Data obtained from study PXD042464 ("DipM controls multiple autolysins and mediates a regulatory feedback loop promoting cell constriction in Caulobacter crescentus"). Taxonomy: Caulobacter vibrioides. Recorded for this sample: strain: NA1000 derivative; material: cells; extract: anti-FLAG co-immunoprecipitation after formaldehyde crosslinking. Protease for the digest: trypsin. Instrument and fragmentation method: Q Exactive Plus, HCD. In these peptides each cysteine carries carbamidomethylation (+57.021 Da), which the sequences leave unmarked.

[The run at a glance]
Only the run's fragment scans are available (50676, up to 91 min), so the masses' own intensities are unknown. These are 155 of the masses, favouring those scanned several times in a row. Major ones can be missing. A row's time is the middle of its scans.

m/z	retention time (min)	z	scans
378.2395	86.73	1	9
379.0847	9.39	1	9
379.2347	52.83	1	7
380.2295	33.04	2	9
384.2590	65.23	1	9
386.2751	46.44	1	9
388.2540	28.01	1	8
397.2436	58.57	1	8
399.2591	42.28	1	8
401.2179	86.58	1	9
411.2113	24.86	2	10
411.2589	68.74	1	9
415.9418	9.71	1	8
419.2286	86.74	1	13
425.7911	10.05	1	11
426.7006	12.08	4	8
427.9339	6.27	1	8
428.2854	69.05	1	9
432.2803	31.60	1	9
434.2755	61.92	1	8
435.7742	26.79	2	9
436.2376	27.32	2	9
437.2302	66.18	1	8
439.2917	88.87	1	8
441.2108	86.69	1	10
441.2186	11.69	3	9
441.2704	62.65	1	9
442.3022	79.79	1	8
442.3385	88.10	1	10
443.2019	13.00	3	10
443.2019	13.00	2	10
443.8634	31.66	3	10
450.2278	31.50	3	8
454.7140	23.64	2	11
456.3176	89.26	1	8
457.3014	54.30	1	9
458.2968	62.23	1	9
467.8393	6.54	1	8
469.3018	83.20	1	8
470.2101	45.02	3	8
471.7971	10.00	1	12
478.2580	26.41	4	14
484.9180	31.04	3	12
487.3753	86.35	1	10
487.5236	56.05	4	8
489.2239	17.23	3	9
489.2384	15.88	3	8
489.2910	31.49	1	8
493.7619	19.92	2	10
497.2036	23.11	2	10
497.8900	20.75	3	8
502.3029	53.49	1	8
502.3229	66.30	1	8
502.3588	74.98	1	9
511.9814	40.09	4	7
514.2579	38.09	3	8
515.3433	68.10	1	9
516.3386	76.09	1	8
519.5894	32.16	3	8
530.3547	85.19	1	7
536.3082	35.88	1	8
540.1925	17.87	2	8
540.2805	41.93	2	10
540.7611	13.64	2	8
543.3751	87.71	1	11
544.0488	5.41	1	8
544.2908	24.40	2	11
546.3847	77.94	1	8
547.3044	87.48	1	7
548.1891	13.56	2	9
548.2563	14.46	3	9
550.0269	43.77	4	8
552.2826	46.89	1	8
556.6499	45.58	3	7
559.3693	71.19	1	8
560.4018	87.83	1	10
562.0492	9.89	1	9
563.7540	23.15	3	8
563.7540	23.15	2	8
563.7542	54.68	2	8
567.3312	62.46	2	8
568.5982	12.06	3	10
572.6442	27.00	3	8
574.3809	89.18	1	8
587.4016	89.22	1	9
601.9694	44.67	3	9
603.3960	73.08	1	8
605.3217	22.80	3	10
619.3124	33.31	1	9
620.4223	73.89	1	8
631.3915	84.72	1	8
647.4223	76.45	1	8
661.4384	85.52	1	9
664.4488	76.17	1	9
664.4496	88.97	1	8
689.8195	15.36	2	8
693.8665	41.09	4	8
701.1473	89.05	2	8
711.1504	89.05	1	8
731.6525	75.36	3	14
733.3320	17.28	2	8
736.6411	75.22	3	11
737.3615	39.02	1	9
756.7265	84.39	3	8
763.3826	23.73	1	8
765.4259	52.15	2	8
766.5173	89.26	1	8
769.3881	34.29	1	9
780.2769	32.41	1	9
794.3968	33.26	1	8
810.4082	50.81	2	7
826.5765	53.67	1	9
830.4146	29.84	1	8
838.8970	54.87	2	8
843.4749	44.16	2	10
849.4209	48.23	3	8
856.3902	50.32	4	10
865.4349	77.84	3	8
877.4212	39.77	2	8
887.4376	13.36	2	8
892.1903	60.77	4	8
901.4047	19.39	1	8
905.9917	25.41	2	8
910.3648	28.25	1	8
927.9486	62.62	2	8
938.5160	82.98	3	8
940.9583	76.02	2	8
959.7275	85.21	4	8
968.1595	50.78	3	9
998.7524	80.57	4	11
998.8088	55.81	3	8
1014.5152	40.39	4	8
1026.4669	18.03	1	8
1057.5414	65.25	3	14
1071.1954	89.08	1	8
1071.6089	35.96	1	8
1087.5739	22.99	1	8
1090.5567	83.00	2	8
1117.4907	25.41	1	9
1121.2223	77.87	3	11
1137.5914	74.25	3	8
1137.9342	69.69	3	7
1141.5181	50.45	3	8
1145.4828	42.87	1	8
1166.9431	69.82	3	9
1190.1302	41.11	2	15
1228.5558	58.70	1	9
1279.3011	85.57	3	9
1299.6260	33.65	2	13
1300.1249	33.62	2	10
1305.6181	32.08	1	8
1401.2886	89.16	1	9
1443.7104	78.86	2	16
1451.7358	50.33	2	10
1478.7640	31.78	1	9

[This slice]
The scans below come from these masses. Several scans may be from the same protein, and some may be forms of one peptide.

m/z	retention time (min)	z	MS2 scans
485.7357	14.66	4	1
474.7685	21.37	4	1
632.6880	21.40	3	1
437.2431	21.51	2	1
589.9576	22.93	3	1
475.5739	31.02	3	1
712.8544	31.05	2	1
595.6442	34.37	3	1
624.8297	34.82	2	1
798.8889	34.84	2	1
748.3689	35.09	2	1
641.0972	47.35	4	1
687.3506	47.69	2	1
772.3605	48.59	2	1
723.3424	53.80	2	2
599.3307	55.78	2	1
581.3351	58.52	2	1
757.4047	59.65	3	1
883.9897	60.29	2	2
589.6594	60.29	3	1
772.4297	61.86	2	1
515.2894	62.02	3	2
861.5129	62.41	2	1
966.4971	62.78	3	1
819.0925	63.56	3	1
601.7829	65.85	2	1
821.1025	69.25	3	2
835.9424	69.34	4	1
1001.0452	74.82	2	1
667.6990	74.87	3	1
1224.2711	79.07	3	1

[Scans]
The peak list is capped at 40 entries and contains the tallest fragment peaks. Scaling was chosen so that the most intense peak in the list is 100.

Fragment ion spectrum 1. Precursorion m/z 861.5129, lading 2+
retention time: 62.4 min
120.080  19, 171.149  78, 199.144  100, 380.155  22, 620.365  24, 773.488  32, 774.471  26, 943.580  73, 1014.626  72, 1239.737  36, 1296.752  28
First choice: VVLNGPGAAGIASLELIK
Estimated confidence: highly likely, 90%
Fragment ions: [(773.49, "y7"), (943.58, "y9 +GI"), (1014.63, "y10 +A"), (1239.74, "y13 +PGA"), (620.37, "y13^2"), (1296.75, "y14 +G"), (199.14, "b2 +VV"), (171.15, "a2")]

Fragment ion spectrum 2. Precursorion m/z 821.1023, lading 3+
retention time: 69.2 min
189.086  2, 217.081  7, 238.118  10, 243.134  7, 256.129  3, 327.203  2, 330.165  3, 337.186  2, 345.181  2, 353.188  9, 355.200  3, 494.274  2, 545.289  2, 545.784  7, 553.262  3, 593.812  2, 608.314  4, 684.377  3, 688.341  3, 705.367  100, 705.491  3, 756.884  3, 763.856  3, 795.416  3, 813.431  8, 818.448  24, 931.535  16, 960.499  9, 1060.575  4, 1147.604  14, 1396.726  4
First choice: AKEELLEFPGTVSELLPNATFR
Estimated confidence: highly likely, 90%
Fragment ions: [(494.27, "y4"), (608.31, "y5 +N"), (705.37, "y6 +P"), (353.19, "y6^2"), (818.45, "y7 +L"), (931.54, "y8 +L"), (1060.58, "y9 +E"), (1147.60, "y10 +S"), (813.43, "b7"), (960.50, "b8 +F"), (688.34, "y6-NH3"), (795.42, "b7-H2O"), (756.88, "b14-H2O^2"), (189.09, "int(SE-CO)"), (217.08, "int(SE)"), (238.12, "int(PGT-H2O)"), (243.13, "int(EL)"), (256.13, "int(PGT)"), (330.17, "int(SEL)"), (355.20, "int(PGTV)")]

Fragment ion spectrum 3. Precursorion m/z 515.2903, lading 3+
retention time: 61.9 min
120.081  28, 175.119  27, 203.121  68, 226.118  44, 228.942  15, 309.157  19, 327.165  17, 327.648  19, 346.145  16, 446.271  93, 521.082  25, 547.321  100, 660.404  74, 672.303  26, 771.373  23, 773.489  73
First choice: MVDPQTVLLTGLTR
Estimated confidence: almost certain, 99%
Fragment ions: [(175.12, "y1 +R"), (446.27, "y4 +GLT"), (547.32, "y5 +T"), (660.40, "y6 +L"), (773.49, "y7 +L"), (346.15, "b3 +MVD"), (672.30, "b6 +PQT"), (771.37, "b7 +V"), (203.12, "a2"), (226.12, "int(PQ)"), (309.16, "int(PQT-H2O)"), (327.17, "int(PQT)")]

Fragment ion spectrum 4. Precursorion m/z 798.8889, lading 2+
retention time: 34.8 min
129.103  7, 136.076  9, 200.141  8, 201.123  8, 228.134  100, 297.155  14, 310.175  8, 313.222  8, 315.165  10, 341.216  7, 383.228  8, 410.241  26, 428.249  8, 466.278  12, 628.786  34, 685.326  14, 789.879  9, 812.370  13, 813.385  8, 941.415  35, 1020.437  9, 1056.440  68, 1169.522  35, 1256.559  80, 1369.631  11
First choice: GGLLSLDEACDRYK
Estimated confidence: almost certain, 99%
Fragment ions: [(310.18, "y2 +YK"), (466.28, "y3 +R"), (812.37, "y6 +ACD"), (941.42, "y7 +E"), (1056.44, "y8 +D"), (1169.52, "y9 +L"), (1256.56, "y10 +S"), (628.79, "y10^2"), (1369.63, "y11 +L"), (685.33, "y11^2"), (228.13, "b3 +GGL"), (341.22, "b4 +L"), (428.25, "b5 +S"), (129.10, "y1-H2O"), (410.24, "b5-H2O"), (200.14, "a3"), (313.22, "a4"), (789.88, "precursor-H2O^2"), (201.12, "int(LS)"), (136.08, "immonium Y")]

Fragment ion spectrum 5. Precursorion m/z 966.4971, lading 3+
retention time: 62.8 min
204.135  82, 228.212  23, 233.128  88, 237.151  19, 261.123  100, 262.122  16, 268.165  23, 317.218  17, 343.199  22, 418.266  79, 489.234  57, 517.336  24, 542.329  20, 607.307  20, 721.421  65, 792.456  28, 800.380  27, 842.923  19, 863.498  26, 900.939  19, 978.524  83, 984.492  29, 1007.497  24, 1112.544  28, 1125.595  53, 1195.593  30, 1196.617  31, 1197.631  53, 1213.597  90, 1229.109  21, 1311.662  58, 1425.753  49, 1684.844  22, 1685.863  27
First choice: ATLGAKPDTEQTPYIDAFDAAGFVTIGK
Estimated confidence: highly likely, 90%
Fragment ions: [(204.14, "y2 +GK"), (317.22, "y3 +I"), (418.27, "y4 +T"), (517.34, "y5 +V"), (721.42, "y7 +GF"), (792.46, "y8 +A"), (863.50, "y9 +A"), (978.52, "y10 +D"), (1125.60, "y11 +F"), (1196.62, "y12 +A"), (1311.66, "y13 +D"), (1684.84, "y16 +PYI"), (842.92, "y16^2"), (343.20, "b4"), (542.33, "b6 +AK"), (984.49, "b10"), (1112.54, "b11 +Q"), (1213.60, "b12 +T"), (607.31, "b12^2"), (268.17, "b3-H2O"), (1195.59, "b12-H2O"), (233.13, "int(PY-CO)"), (261.12, "int(PY)"), (489.23, "int(PYID)")]

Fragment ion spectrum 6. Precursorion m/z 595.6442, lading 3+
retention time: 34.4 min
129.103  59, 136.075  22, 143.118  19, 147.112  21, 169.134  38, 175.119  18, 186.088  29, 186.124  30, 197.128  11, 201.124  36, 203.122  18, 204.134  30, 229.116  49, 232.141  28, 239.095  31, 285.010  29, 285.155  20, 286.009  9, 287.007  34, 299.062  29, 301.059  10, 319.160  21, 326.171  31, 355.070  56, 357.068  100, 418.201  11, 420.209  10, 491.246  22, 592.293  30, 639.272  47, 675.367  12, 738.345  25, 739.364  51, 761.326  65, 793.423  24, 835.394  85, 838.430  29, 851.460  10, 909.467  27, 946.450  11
First choice: GKTPAAPLDVPVYEDGR
Estimated confidence: highly likely, 90%
Fragment ions: [(175.12, "y1 +R"), (232.14, "y2 +G"), (639.27, "y5 +YED"), (738.35, "y6 +V"), (835.39, "y7 +P"), (418.20, "y7^2"), (186.12, "b2 +GK"), (851.46, "b9"), (326.17, "int(PLD)"), (136.08, "immonium Y")]
Likely interfering peptide: CKGSDVGGIAVFTATDGK [z=3] - y1 147.11, y2 204.13, y3 319.16, y4 420.21, y5 491.25, y6 592.29, y7 739.36, b8 761.33, y8 838.43, y9 909.47

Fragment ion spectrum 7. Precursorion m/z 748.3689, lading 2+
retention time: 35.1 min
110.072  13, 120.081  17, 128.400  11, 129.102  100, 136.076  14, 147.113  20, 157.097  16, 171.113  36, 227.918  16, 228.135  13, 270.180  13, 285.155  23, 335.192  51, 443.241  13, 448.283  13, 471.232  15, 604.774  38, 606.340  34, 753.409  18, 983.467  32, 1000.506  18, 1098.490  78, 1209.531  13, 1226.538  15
First choice: LGVQDDDFGTISTK
Estimated confidence: almost certain, 99%
Fragment ions: [(147.11, "y1 +K"), (335.19, "y3 +ST"), (448.28, "y4 +I"), (606.34, "y6 +GT"), (753.41, "y7 +F"), (983.47, "y9 +DD"), (1098.49, "y10 +D"), (1226.54, "y11 +Q"), (171.11, "b2 +LG"), (270.18, "b3 +V"), (129.10, "y1-H2O"), (1209.53, "y11-NH3"), (604.77, "y11-H2O^2"), (157.10, "int(GV)"), (228.14, "int(VQ)"), (285.16, "int(GVQ)"), (120.08, "immonium F")]

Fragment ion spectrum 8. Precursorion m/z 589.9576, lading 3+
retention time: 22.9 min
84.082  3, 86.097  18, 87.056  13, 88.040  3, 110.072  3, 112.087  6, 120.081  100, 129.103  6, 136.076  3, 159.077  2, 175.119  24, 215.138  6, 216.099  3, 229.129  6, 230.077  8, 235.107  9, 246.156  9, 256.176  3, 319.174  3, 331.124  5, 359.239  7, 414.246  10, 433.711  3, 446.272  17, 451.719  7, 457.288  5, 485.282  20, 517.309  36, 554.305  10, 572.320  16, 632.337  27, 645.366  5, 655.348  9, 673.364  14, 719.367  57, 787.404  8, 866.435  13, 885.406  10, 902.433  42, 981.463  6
First choice: RVGTASTNDFSDASLAR
Estimated confidence: almost certain, 99%
Fragment ions: [(175.12, "y1 +R"), (246.16, "y2 +A"), (359.24, "y3 +L"), (446.27, "y4 +S"), (517.31, "y5 +A"), (632.34, "y6 +D"), (719.37, "y7 +S"), (866.44, "y8 +F"), (981.46, "y9 +D"), (256.18, "b2 +RV"), (414.25, "b4 +GT"), (485.28, "b5 +A"), (572.32, "b6 +S"), (673.36, "b7 +T"), (787.40, "b8 +N"), (902.43, "b9 +D"), (451.72, "b9^2"), (229.13, "y2-NH3"), (120.08, "b2-NH3^2"), (554.31, "b6-H2O"), (655.35, "b7-H2O"), (885.41, "b9-NH3"), (457.29, "a5"), (645.37, "a7"), (159.08, "int(GT)"), (216.10, "int(TN)"), (230.08, "int(ND)"), (235.11, "int(FS)"), (331.12, "int(TND)"), (86.10, "immonium L/I"), (87.06, "immonium N"), (88.04, "immonium D"), (112.09, "immonium R-NH3")]

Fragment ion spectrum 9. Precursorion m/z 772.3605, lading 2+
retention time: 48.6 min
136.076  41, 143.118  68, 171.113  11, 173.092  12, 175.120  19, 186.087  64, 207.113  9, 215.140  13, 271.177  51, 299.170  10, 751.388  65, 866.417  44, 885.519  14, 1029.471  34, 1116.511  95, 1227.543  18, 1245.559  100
First choice: GAGIESYDGYGLWR
Estimated confidence: almost certain, 99%
Fragment ions: [(175.12, "y1 +R"), (751.39, "y6"), (866.42, "y7 +D"), (1029.47, "y8 +Y"), (1116.51, "y9 +S"), (1245.56, "y10 +E"), (186.09, "b3 +GAG"), (299.17, "b4 +I"), (1227.54, "y10-H2O"), (271.18, "a4"), (143.12, "int(GI-CO)"), (171.11, "int(GI)"), (136.08, "immonium Y")]

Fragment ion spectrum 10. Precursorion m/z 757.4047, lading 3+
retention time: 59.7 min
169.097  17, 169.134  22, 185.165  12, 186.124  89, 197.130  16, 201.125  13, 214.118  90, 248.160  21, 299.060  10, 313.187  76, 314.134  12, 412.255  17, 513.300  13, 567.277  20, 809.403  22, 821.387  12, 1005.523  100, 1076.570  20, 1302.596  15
First choice: NVVVTPESPVTAAPVLEGFDTK
Estimated confidence: highly likely, 90%
Fragment ions: [(248.16, "y2 +TK"), (567.28, "y5 +GFD"), (809.40, "y7 +LE"), (1005.52, "y9 +PV"), (1076.57, "y10 +A"), (214.12, "b2 +NV"), (313.19, "b3 +V"), (412.26, "b4 +V"), (513.30, "b5 +T"), (186.12, "a2"), (169.10, "int(AP)"), (169.13, "int(PV-CO)"), (197.13, "int(PV)"), (201.13, "int(VT)"), (314.13, "int(PES)")]

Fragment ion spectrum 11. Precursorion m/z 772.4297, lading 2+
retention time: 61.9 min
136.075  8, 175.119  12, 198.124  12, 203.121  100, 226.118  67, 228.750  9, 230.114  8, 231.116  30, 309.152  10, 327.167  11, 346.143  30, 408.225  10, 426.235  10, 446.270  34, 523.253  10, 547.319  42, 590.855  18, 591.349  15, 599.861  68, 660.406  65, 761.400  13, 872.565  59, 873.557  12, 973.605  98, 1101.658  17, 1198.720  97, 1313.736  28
Same neutral mass as scan 3, at another charge and at about the same time. Shared peaks include that scan's b3, y1, y4, y5 and y6.
First choice: MVDPQTVLLTGLTR
Estimated confidence: almost certain, 99%
Fragment ions: [(175.12, "y1 +R"), (446.27, "y4 +GLT"), (547.32, "y5 +T"), (660.41, "y6 +L"), (872.57, "y8 +VL"), (973.61, "y9 +T"), (1101.66, "y10 +Q"), (1198.72, "y11 +P"), (599.86, "y11^2"), (1313.74, "y12 +D"), (231.12, "b2 +MV"), (346.14, "b3 +D"), (590.86, "y11-H2O^2"), (591.35, "y11-NH3^2"), (203.12, "a2"), (198.12, "int(PQ-CO)"), (226.12, "int(PQ)"), (230.11, "int(QT)"), (327.17, "int(PQT)"), (426.24, "int(PQTV)")]

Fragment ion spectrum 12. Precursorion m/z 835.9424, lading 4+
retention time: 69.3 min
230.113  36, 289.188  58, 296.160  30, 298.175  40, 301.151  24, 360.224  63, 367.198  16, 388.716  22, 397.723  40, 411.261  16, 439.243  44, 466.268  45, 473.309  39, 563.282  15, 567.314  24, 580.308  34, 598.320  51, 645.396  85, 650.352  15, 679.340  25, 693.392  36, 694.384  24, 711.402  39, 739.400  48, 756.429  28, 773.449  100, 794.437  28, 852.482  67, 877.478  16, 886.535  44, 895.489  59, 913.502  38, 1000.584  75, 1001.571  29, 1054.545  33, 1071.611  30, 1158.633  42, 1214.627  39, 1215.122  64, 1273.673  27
First choice: no confident match

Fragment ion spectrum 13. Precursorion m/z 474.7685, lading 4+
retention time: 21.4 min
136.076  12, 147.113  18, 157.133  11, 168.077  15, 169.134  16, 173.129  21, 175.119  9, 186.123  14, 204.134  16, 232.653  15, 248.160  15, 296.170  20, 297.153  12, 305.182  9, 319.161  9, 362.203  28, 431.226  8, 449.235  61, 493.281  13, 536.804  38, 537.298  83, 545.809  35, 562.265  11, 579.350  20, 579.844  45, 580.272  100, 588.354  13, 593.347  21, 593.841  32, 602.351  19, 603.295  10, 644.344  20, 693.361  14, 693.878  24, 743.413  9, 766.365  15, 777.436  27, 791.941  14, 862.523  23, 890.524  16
First choice: QGKPVVGRPGNIIMSGGTK
Estimated confidence: almost certain, 99%
Fragment ions: [(147.11, "y1 +K"), (248.16, "y2 +T"), (305.18, "y3 +G"), (362.20, "y4 +G"), (449.24, "y5 +S"), (580.27, "y6 +M"), (693.36, "y7 +I"), (644.34, "y13^2"), (693.88, "y14^2 +V"), (743.41, "y15^2 +V"), (791.94, "y16^2 +P"), (545.81, "b11^2"), (602.35, "b12^2 +I"), (431.23, "y5-H2O"), (562.27, "y6-H2O"), (168.08, "b2-H2O"), (296.17, "b3-H2O"), (297.15, "b3-NH3"), (493.28, "b5-NH3"), (536.80, "b11-H2O^2"), (537.30, "b11-NH3^2"), (593.35, "b12-H2O^2"), (593.84, "b12-NH3^2"), (186.12, "int(GK)")]

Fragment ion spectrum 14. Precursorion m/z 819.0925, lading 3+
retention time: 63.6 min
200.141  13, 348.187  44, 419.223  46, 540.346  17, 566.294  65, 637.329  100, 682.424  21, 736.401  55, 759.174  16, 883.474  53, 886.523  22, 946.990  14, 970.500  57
First choice: AKNLIAAGFLNDEQSFVAFANSK
Estimated confidence: almost certain, 99%
Fragment ions: [(348.19, "y3 +NSK"), (419.22, "y4 +A"), (566.29, "y5 +F"), (637.33, "y6 +A"), (736.40, "y7 +V"), (883.47, "y8 +F"), (970.50, "y9 +S"), (200.14, "b2 +AK"), (540.35, "b5 +NLI"), (682.42, "b7 +AA"), (886.52, "b9 +GF")]

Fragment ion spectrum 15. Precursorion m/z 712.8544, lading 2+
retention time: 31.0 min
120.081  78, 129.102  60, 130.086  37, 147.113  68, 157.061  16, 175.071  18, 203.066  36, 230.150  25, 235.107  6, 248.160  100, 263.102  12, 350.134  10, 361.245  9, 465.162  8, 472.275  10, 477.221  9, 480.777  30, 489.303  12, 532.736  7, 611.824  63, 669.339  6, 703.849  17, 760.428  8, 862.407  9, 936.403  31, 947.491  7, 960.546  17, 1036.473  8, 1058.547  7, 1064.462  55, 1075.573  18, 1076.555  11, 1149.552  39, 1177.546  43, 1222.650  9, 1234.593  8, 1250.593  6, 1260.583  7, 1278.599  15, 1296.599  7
First choice: SDFDSLRDQITK
Estimated confidence: almost certain, 99%
Fragment ions: [(147.11, "y1 +K"), (248.16, "y2 +T"), (361.25, "y3 +I"), (489.30, "y4 +Q"), (760.43, "y6 +RD"), (960.55, "y8 +SL"), (480.78, "y8^2"), (1075.57, "y9 +D"), (1222.65, "y10 +F"), (611.82, "y10^2"), (669.34, "y11^2 +D"), (203.07, "b2 +SD"), (350.13, "b3 +F"), (465.16, "b4 +D"), (936.40, "b8"), (1064.46, "b9 +Q"), (532.74, "b9^2"), (1177.55, "b10 +I"), (1278.60, "b11 +T"), (129.10, "y1-H2O"), (130.09, "y1-NH3"), (230.15, "y2-H2O"), (472.28, "y4-NH3"), (1058.55, "y9-NH3"), (1260.58, "b11-H2O"), (175.07, "a2"), (1036.47, "a9"), (1149.55, "a10"), (1250.59, "a11"), (703.85, "precursor-H2O^2"), (235.11, "int(DF-CO)"), (263.10, "int(DF)"), (120.08, "immonium F")]

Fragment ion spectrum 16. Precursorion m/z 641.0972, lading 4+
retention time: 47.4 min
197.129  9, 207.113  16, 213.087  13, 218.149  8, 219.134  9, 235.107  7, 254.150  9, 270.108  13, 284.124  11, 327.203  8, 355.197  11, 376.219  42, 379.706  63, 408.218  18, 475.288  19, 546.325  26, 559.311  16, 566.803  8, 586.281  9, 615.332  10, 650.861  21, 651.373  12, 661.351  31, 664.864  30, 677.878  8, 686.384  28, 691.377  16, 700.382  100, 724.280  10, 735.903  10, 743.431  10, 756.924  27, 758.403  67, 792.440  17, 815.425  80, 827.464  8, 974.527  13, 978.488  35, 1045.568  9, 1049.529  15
First choice: LGDKGDKLFTGPVAIAYGPDAVSAAK
Estimated confidence: almost certain, 99%
Fragment ions: [(218.15, "y2 +AK"), (376.22, "y4 +SA"), (475.29, "y5 +V"), (546.33, "y6 +A"), (661.35, "y7 +D"), (758.40, "y8 +P"), (379.71, "y8^2"), (815.43, "y9 +G"), (408.22, "y9^2"), (978.49, "y10 +Y"), (1049.53, "y11 +A"), (586.28, "b6"), (827.46, "b8 +KL"), (974.53, "b9 +F"), (566.80, "b11^2 +TG"), (615.33, "b12^2 +P"), (664.86, "b13^2 +V"), (700.38, "b14^2 +A"), (756.92, "b15^2 +I"), (792.44, "b16^2 +A"), (691.38, "b14-H2O^2"), (197.13, "int(PV)"), (207.11, "int(AY-CO)"), (213.09, "int(PD)"), (235.11, "int(AY)"), (254.15, "int(GPV)"), (270.11, "int(GPD)"), (284.12, "int(PDA)"), (355.20, "int(TGPV)")]

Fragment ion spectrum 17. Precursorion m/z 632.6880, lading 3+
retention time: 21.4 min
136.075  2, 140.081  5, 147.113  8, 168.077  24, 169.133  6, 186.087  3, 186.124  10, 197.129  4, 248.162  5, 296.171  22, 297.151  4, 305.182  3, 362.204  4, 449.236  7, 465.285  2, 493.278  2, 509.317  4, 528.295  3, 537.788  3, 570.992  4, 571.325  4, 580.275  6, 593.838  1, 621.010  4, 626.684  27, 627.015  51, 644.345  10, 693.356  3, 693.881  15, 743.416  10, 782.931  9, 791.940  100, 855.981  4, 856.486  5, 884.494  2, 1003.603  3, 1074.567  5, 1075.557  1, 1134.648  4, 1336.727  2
Same neutral mass as scan 13, in a different charge state and at about the same time. The peaks in common include that scan's y4, y5, y6, y7, y13^2, y14^2, y15^2 and y16^2.
First choice: QGKPVVGRPGNIIMSGGTK
Estimated confidence: almost certain, 99%
Fragment ions: [(147.11, "y1 +K"), (248.16, "y2 +T"), (305.18, "y3 +G"), (362.20, "y4 +G"), (449.24, "y5 +S"), (580.28, "y6 +M"), (693.36, "y7 +I"), (1074.57, "y11"), (537.79, "y11^2"), (644.35, "y13^2 +GR"), (693.88, "y14^2 +V"), (743.42, "y15^2 +V"), (791.94, "y16^2 +P"), (528.30, "y16^3"), (855.98, "y17^2 +K"), (570.99, "y17^3"), (884.49, "y18^2 +G"), (186.09, "b2 +QG"), (782.93, "y16-H2O^2"), (168.08, "b2-H2O"), (296.17, "b3-H2O"), (493.28, "b5-NH3"), (593.84, "b12-NH3^2"), (626.68, "precursor-H2O^3"), (627.02, "precursor-NH3^3"), (169.13, "int(PV-CO)"), (186.12, "int(GK)"), (197.13, "int(PV)"), (509.32, "int(PVVGR)"), (571.33, "y17^3 M+1"), (856.49, "y17^2 M+1")]

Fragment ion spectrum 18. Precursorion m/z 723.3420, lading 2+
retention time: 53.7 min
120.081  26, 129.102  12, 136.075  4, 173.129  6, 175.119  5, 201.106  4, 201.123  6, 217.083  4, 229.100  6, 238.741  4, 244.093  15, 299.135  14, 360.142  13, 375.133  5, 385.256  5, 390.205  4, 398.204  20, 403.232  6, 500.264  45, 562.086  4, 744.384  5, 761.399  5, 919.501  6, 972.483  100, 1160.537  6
First choice: VGEGMPMMIPPMR
Estimated confidence: highly likely, 90%
Fragment ions: [(175.12, "y1 +R"), (500.26, "y4 +PPM"), (744.38, "y6 +MI"), (972.48, "y8 +PM"), (1160.54, "y10 +GM"), (129.10, "a2"), (201.11, "int(MP-CO)"), (229.10, "int(MP)"), (244.09, "int(GEG)"), (360.14, "int(MPM)"), (375.13, "int(GEGM)")]

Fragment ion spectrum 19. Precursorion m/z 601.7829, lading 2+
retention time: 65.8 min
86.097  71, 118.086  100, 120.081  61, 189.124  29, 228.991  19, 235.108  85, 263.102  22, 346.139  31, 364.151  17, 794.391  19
First choice: DFTFTSLSDAV
Estimated confidence: highly likely, 90%
Fragment ions: [(118.09, "y1 +V"), (189.12, "y2 +A"), (263.10, "b2 +DF"), (364.15, "b3 +T"), (346.14, "b3-H2O"), (235.11, "a2"), (86.10, "immonium L/I"), (120.08, "immonium F")]

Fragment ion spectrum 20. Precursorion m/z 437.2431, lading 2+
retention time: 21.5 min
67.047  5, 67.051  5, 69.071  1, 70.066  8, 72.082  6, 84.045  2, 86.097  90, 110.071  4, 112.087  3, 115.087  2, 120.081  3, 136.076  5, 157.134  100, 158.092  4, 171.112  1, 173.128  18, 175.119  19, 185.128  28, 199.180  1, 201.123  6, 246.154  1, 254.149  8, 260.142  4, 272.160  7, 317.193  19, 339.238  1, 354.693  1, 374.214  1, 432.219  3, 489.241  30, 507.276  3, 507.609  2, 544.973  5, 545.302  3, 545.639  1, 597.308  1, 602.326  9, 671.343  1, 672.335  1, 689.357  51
First choice: AISLGDAAR
Estimated confidence: almost certain, 99%
Fragment ions: [(175.12, "y1 +R"), (246.15, "y2 +A"), (317.19, "y3 +A"), (432.22, "y4 +D"), (489.24, "y5 +G"), (602.33, "y6 +L"), (689.36, "y7 +S"), (185.13, "b2 +AI"), (272.16, "b3 +S"), (158.09, "y1-NH3"), (671.34, "y7-H2O"), (672.34, "y7-NH3"), (254.15, "b3-H2O"), (157.13, "a2"), (171.11, "int(LG)"), (173.13, "int(IS-CO)"), (201.12, "int(IS)"), (86.10, "immonium L/I"), (112.09, "immonium R-NH3")]

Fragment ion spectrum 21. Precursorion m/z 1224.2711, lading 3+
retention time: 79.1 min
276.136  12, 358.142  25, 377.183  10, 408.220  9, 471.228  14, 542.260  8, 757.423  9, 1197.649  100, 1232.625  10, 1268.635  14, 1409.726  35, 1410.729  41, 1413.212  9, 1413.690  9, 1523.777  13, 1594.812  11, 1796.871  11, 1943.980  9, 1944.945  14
First choice: GAFTPEMIASMAPNPVIFAMANPDPEITPEEVKR
Estimated confidence: highly likely, 90%
Fragment ions: [(757.42, "y6"), (1197.65, "y10"), (1409.73, "y12 +PD"), (1523.78, "y13 +N"), (1594.81, "y14 +A"), (1796.87, "y16 +AM"), (1943.98, "y17 +F"), (1232.63, "y22^2"), (276.14, "b3 +GAF"), (377.18, "b4 +T"), (358.14, "int(PEM)"), (471.23, "int(PEMI)"), (1410.73, "y12 M+1")]

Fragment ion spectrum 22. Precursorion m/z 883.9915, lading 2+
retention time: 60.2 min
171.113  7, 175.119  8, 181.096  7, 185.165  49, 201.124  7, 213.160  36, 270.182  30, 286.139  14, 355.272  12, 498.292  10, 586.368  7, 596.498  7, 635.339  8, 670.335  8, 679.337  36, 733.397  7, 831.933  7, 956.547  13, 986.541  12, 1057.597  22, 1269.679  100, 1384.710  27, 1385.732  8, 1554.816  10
First choice: LVGLDPDTAGLEIINAR
Estimated confidence: highly likely, 90%
Fragment ions: [(175.12, "y1 +R"), (586.37, "y5"), (956.55, "y9"), (1057.60, "y10 +T"), (1269.68, "y12 +PD"), (635.34, "y12^2"), (1384.71, "y13 +D"), (1554.82, "y15 +GL"), (213.16, "b2 +LV"), (270.18, "b3 +G"), (498.29, "b5 +LD"), (185.17, "a2"), (171.11, "int(GL)"), (286.14, "int(GLD)")]

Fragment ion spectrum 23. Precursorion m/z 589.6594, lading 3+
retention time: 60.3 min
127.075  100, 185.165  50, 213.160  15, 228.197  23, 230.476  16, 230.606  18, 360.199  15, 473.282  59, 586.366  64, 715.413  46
First choice: LVGLDPDTAGLEIINAR
Estimated confidence: highly likely, 90%
Fragment ions: [(360.20, "y3 +NAR"), (473.28, "y4 +I"), (586.37, "y5 +I"), (715.41, "y6 +E"), (213.16, "b2 +LV"), (185.17, "a2")]

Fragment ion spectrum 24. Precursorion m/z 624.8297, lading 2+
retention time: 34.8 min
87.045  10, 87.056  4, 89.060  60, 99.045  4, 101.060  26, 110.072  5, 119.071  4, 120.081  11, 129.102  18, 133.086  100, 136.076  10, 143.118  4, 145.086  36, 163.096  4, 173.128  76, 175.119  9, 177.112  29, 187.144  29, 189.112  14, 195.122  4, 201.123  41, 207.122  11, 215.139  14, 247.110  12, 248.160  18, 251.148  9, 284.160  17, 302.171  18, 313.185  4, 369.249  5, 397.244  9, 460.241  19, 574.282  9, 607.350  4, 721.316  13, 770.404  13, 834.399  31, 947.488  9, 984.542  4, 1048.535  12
First choice: no peptide assigned

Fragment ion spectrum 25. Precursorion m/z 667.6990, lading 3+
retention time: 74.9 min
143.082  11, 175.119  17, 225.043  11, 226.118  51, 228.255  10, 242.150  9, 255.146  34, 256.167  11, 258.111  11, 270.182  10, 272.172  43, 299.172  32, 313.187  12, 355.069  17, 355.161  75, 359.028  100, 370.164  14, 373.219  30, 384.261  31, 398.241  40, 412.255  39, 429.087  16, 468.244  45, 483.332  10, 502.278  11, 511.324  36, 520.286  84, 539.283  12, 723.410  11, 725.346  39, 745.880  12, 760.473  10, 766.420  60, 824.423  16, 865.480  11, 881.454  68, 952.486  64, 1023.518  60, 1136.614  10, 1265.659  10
First choice: AAIGVVPQELAADVFFTPR
Estimated confidence: almost certain, 99%
Fragment ions: [(175.12, "y1 +R"), (272.17, "y2 +P"), (373.22, "y3 +T"), (520.29, "y4 +F"), (766.42, "y6 +VF"), (881.45, "y7 +D"), (952.49, "y8 +A"), (1023.52, "y9 +A"), (1136.61, "y10 +L"), (1265.66, "y11 +E"), (745.88, "y13^2 +PQ"), (143.08, "b2 +AA"), (256.17, "b3 +I"), (313.19, "b4 +G"), (412.26, "b5 +V"), (511.32, "b6 +V"), (865.48, "b9 +PQE"), (255.15, "y2-NH3"), (502.28, "y4-H2O"), (384.26, "a5"), (483.33, "a6"), (226.12, "int(PQ)"), (242.15, "int(AIG)"), (258.11, "int(QE)"), (270.18, "int(IGV)"), (355.16, "int(PQE)"), (468.24, "int(PQEL)"), (539.28, "int(PQELA)")]

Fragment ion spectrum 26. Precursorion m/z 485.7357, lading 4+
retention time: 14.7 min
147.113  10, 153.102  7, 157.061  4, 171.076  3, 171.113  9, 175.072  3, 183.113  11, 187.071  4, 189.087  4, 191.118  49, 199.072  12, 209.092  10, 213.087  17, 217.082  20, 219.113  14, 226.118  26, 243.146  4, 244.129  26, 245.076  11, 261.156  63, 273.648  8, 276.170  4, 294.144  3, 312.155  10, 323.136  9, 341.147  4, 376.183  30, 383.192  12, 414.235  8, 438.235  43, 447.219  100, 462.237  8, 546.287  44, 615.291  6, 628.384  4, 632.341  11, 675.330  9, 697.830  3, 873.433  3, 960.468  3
First choice: AFKDGLKDESSSEVADNK
Estimated confidence: almost certain, 99%
Fragment ions: [(147.11, "y1 +K"), (261.16, "y2 +N"), (376.18, "y3 +D"), (447.22, "y4 +A"), (546.29, "y5 +V"), (273.65, "y5^2"), (675.33, "y6 +E"), (219.11, "b2 +AF"), (462.24, "b4 +KD"), (632.34, "b6 +GL"), (438.24, "b8^2 +KD"), (697.83, "b13^2"), (243.15, "y2-H2O"), (244.13, "y2-NH3"), (191.12, "a2"), (157.06, "int(SS-H2O)"), (171.11, "int(GL)"), (175.07, "int(SS)"), (187.07, "int(AD)"), (189.09, "int(ES-CO)"), (199.07, "int(ES-H2O)"), (217.08, "int(ES)"), (245.08, "int(DE)"), (276.17, "int(FK)"), (414.24, "int(KDGL)")]

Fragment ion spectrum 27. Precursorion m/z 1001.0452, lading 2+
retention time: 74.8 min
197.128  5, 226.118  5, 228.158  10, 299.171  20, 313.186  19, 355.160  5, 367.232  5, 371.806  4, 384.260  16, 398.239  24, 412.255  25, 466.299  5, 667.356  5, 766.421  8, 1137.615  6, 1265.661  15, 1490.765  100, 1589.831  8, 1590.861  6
The same neutral mass as scan 25, in a different charge state and at about the same time. Recurring here: that scan's b4, b5, y6 and y11.
First choice: AAIGVVPQELAADVFFTPR
Estimated confidence: highly likely, 90%
Fragment ions: [(667.36, "y5"), (766.42, "y6 +V"), (1265.66, "y11"), (1490.77, "y13 +PQ"), (1589.83, "y14 +V"), (313.19, "b4"), (412.26, "b5 +V"), (384.26, "a5"), (197.13, "int(VP)"), (226.12, "int(PQ)"), (355.16, "int(PQE)")]

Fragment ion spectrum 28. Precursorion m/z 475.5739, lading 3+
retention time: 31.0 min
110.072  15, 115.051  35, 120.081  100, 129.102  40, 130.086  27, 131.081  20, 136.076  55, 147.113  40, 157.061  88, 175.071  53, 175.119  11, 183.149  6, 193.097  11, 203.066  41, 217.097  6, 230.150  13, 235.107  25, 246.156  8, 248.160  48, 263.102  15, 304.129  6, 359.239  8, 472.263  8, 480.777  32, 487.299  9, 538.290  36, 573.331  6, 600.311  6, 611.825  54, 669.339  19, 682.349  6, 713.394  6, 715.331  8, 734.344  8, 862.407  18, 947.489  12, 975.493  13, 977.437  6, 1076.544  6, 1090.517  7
The same neutral mass as scan 15, at another charge and at about the same time. The peaks in common include scan 15's b2, y1, y2, y8^2, y10^2 and y11^2.
First choice: SDFDSLRDQITK
Estimated confidence: almost certain, 99%
Fragment ions: [(147.11, "y1 +K"), (248.16, "y2 +T"), (480.78, "y8^2"), (538.29, "y9^2 +D"), (611.83, "y10^2 +F"), (669.34, "y11^2 +D"), (203.07, "b2 +SD"), (129.10, "y1-H2O"), (130.09, "y1-NH3"), (230.15, "y2-H2O"), (472.26, "y8-NH3^2"), (175.07, "a2"), (235.11, "int(DF-CO)"), (263.10, "int(DF)"), (120.08, "immonium F")]

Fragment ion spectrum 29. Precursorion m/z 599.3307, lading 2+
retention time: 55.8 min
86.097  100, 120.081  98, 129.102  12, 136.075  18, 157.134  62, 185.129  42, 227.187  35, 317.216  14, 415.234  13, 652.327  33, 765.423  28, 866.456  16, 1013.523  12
First choice: ALFTLGYDLGK
Estimated confidence: almost certain, 99%
Fragment ions: [(317.22, "y3 +LGK"), (652.33, "y6 +GYD"), (866.46, "y8 +TL"), (1013.52, "y9 +F"), (185.13, "b2 +AL"), (129.10, "y1-H2O"), (415.23, "b4-H2O"), (157.13, "a2"), (86.10, "immonium L/I"), (120.08, "immonium F"), (136.08, "immonium Y")]

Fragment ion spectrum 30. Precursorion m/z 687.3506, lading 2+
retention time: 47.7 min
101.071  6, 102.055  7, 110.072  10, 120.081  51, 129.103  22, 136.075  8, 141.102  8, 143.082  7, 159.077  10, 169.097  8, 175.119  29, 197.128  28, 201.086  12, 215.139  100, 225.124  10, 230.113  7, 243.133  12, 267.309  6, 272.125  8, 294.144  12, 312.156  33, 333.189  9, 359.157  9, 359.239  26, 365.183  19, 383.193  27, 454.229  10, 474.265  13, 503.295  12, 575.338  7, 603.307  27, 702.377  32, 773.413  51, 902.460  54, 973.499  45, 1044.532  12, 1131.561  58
First choice: EISAAEAVEDAIR
Estimated confidence: almost certain, 99%
Fragment ions: [(175.12, "y1 +R"), (359.24, "y3 +AI"), (474.27, "y4 +D"), (603.31, "y5 +E"), (702.38, "y6 +V"), (773.41, "y7 +A"), (902.46, "y8 +E"), (973.50, "y9 +A"), (1044.53, "y10 +A"), (1131.56, "y11 +S"), (243.13, "b2 +EI"), (225.12, "b2-H2O"), (312.16, "b3-H2O"), (383.19, "b4-H2O"), (454.23, "b5-H2O"), (102.06, "a1"), (215.14, "a2"), (143.08, "int(AA)"), (159.08, "int(SA)"), (201.09, "int(AE)"), (230.11, "int(SAA)"), (272.13, "int(AAE)"), (359.16, "int(SAAE)")]

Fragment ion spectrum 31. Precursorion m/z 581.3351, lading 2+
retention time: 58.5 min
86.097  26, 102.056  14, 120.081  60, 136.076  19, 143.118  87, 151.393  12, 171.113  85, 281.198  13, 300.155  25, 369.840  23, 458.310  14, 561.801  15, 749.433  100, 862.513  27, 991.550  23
First choice: LADIEKLFGR
Estimated confidence: about even, 60%
Fragment ions: [(749.43, "y6"), (862.51, "y7 +I"), (300.16, "b3 +LAD"), (86.10, "immonium L/I"), (102.06, "immonium E"), (120.08, "immonium F")]

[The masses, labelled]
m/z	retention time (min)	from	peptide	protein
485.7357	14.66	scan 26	AFKDGLKDESSSEVADNK	tatA
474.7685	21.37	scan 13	QGKPVVGRPGNIIMSGGTK	TldD/PmbA family protein (A0A0H3CB00)
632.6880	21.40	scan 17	QGKPVVGRPGNIIMSGGTK	TldD/PmbA family protein (A0A0H3CB00)
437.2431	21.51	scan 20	AISLGDAAR	Glycosyltransferase (A0A0H3C6E6)
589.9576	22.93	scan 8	RVGTASTNDFSDASLAR	TldD/PmbA family protein (A0A0H3CB00)
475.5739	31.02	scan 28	SDFDSLRDQITK	fljM (or a close relative)
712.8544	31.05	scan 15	SDFDSLRDQITK	fljM (or a close relative)
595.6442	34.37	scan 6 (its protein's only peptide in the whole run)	GKTPAAPLDVPVYEDGR	Choline dehydrogenase (A0A0H3CBD0) (rests on one peptide)
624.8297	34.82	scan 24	unlabelled	-
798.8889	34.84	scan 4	GGLLSLDEACDRYK	sciP
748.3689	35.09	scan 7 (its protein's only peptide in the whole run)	LGVQDDDFGTISTK	pstA (rests on one peptide)
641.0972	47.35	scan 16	LGDKGDKLFTGPVAIAYGPDAVSAAK	rplJ
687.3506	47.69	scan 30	EISAAEAVEDAIR	Amidase family protein (A0A0H3C7T1)
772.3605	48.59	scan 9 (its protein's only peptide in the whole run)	GAGIESYDGYGLWR	Lipoprotein (A0A0H3CCJ3) (rests on one peptide)
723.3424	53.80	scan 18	VGEGMPMMIPPMR	TldD/PmbA family protein (A0A0H3CB00)
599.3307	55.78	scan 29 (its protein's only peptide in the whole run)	ALFTLGYDLGK	Patatin family phospholipase domain protein (A0A0H3CAH3) (rests on one peptide)
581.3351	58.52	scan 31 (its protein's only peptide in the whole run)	LADIEKLFGR (uncertain)	mutL, if the peptide is right (rests on one peptide)
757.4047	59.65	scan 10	NVVVTPESPVTAAPVLEGFDTK	ABC transporter ATP-binding protein (A0A0H3C4N4)
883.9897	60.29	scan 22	LVGLDPDTAGLEIINAR	NADP-dependent malic enzyme (A0A0H3CFK2)
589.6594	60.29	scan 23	LVGLDPDTAGLEIINAR	NADP-dependent malic enzyme (A0A0H3CFK2)
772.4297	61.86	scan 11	MVDPQTVLLTGLTR	TldD/PmbA family protein (A0A0H3CB00)
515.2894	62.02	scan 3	MVDPQTVLLTGLTR	TldD/PmbA family protein (A0A0H3CB00)
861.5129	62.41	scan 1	VVLNGPGAAGIASLELIK	NADP-dependent malic enzyme (A0A0H3CFK2)
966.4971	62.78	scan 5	ATLGAKPDTEQTPYIDAFDAAGFVTIGK	Amidase family protein (A0A0H3C7T1)
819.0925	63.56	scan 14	AKNLIAAGFLNDEQSFVAFANSK	TldD/PmbA family protein (A0A0H3CB00)
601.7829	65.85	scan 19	DFTFTSLSDAV	TldD/PmbA family protein (A0A0H3CB00)
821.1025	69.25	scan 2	AKEELLEFPGTVSELLPNATFR	infA
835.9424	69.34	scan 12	unlabelled	-
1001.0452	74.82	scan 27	AAIGVVPQELAADVFFTPR	ABC transporter ATP-binding protein (A0A0H3C4N4)
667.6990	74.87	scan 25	AAIGVVPQELAADVFFTPR	ABC transporter ATP-binding protein (A0A0H3C4N4)
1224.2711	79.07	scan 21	GAFTPEMIASMAPNPVIFAMANPDPEITPEEVKR	NADP-dependent malic enzyme (A0A0H3CFK2)

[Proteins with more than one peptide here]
- Scans 1, 21, 22 and 23: 3 peptides of NADP-dependent malic enzyme (CCNA_03663, A0A0H3CFK2). These scans cover residues 200-217, 276-309 and 494-510 of its 766 residues.
- Scans 3, 8, 11, 13, 14, 17, 18 and 19: 6 peptides of TldD/PmbA family protein (CCNA_02915, A0A0H3CB00). These scans cover residues 64-80, 138-160, 322-340, 363-376, 416-428 and 431-441 of its 441 residues.
- Scans 5 and 30: 2 peptides of Amidase family protein (CCNA_01384, A0A0H3C7T1). These scans cover residues 49-61 and 118-145 of its 495 residues.
- Scans 10, 25 and 27: 2 peptides of ABC transporter ATP-binding protein (CCNA_00188, A0A0H3C4N4). These scans cover residues 86-104 and 237-258 of its 320 residues.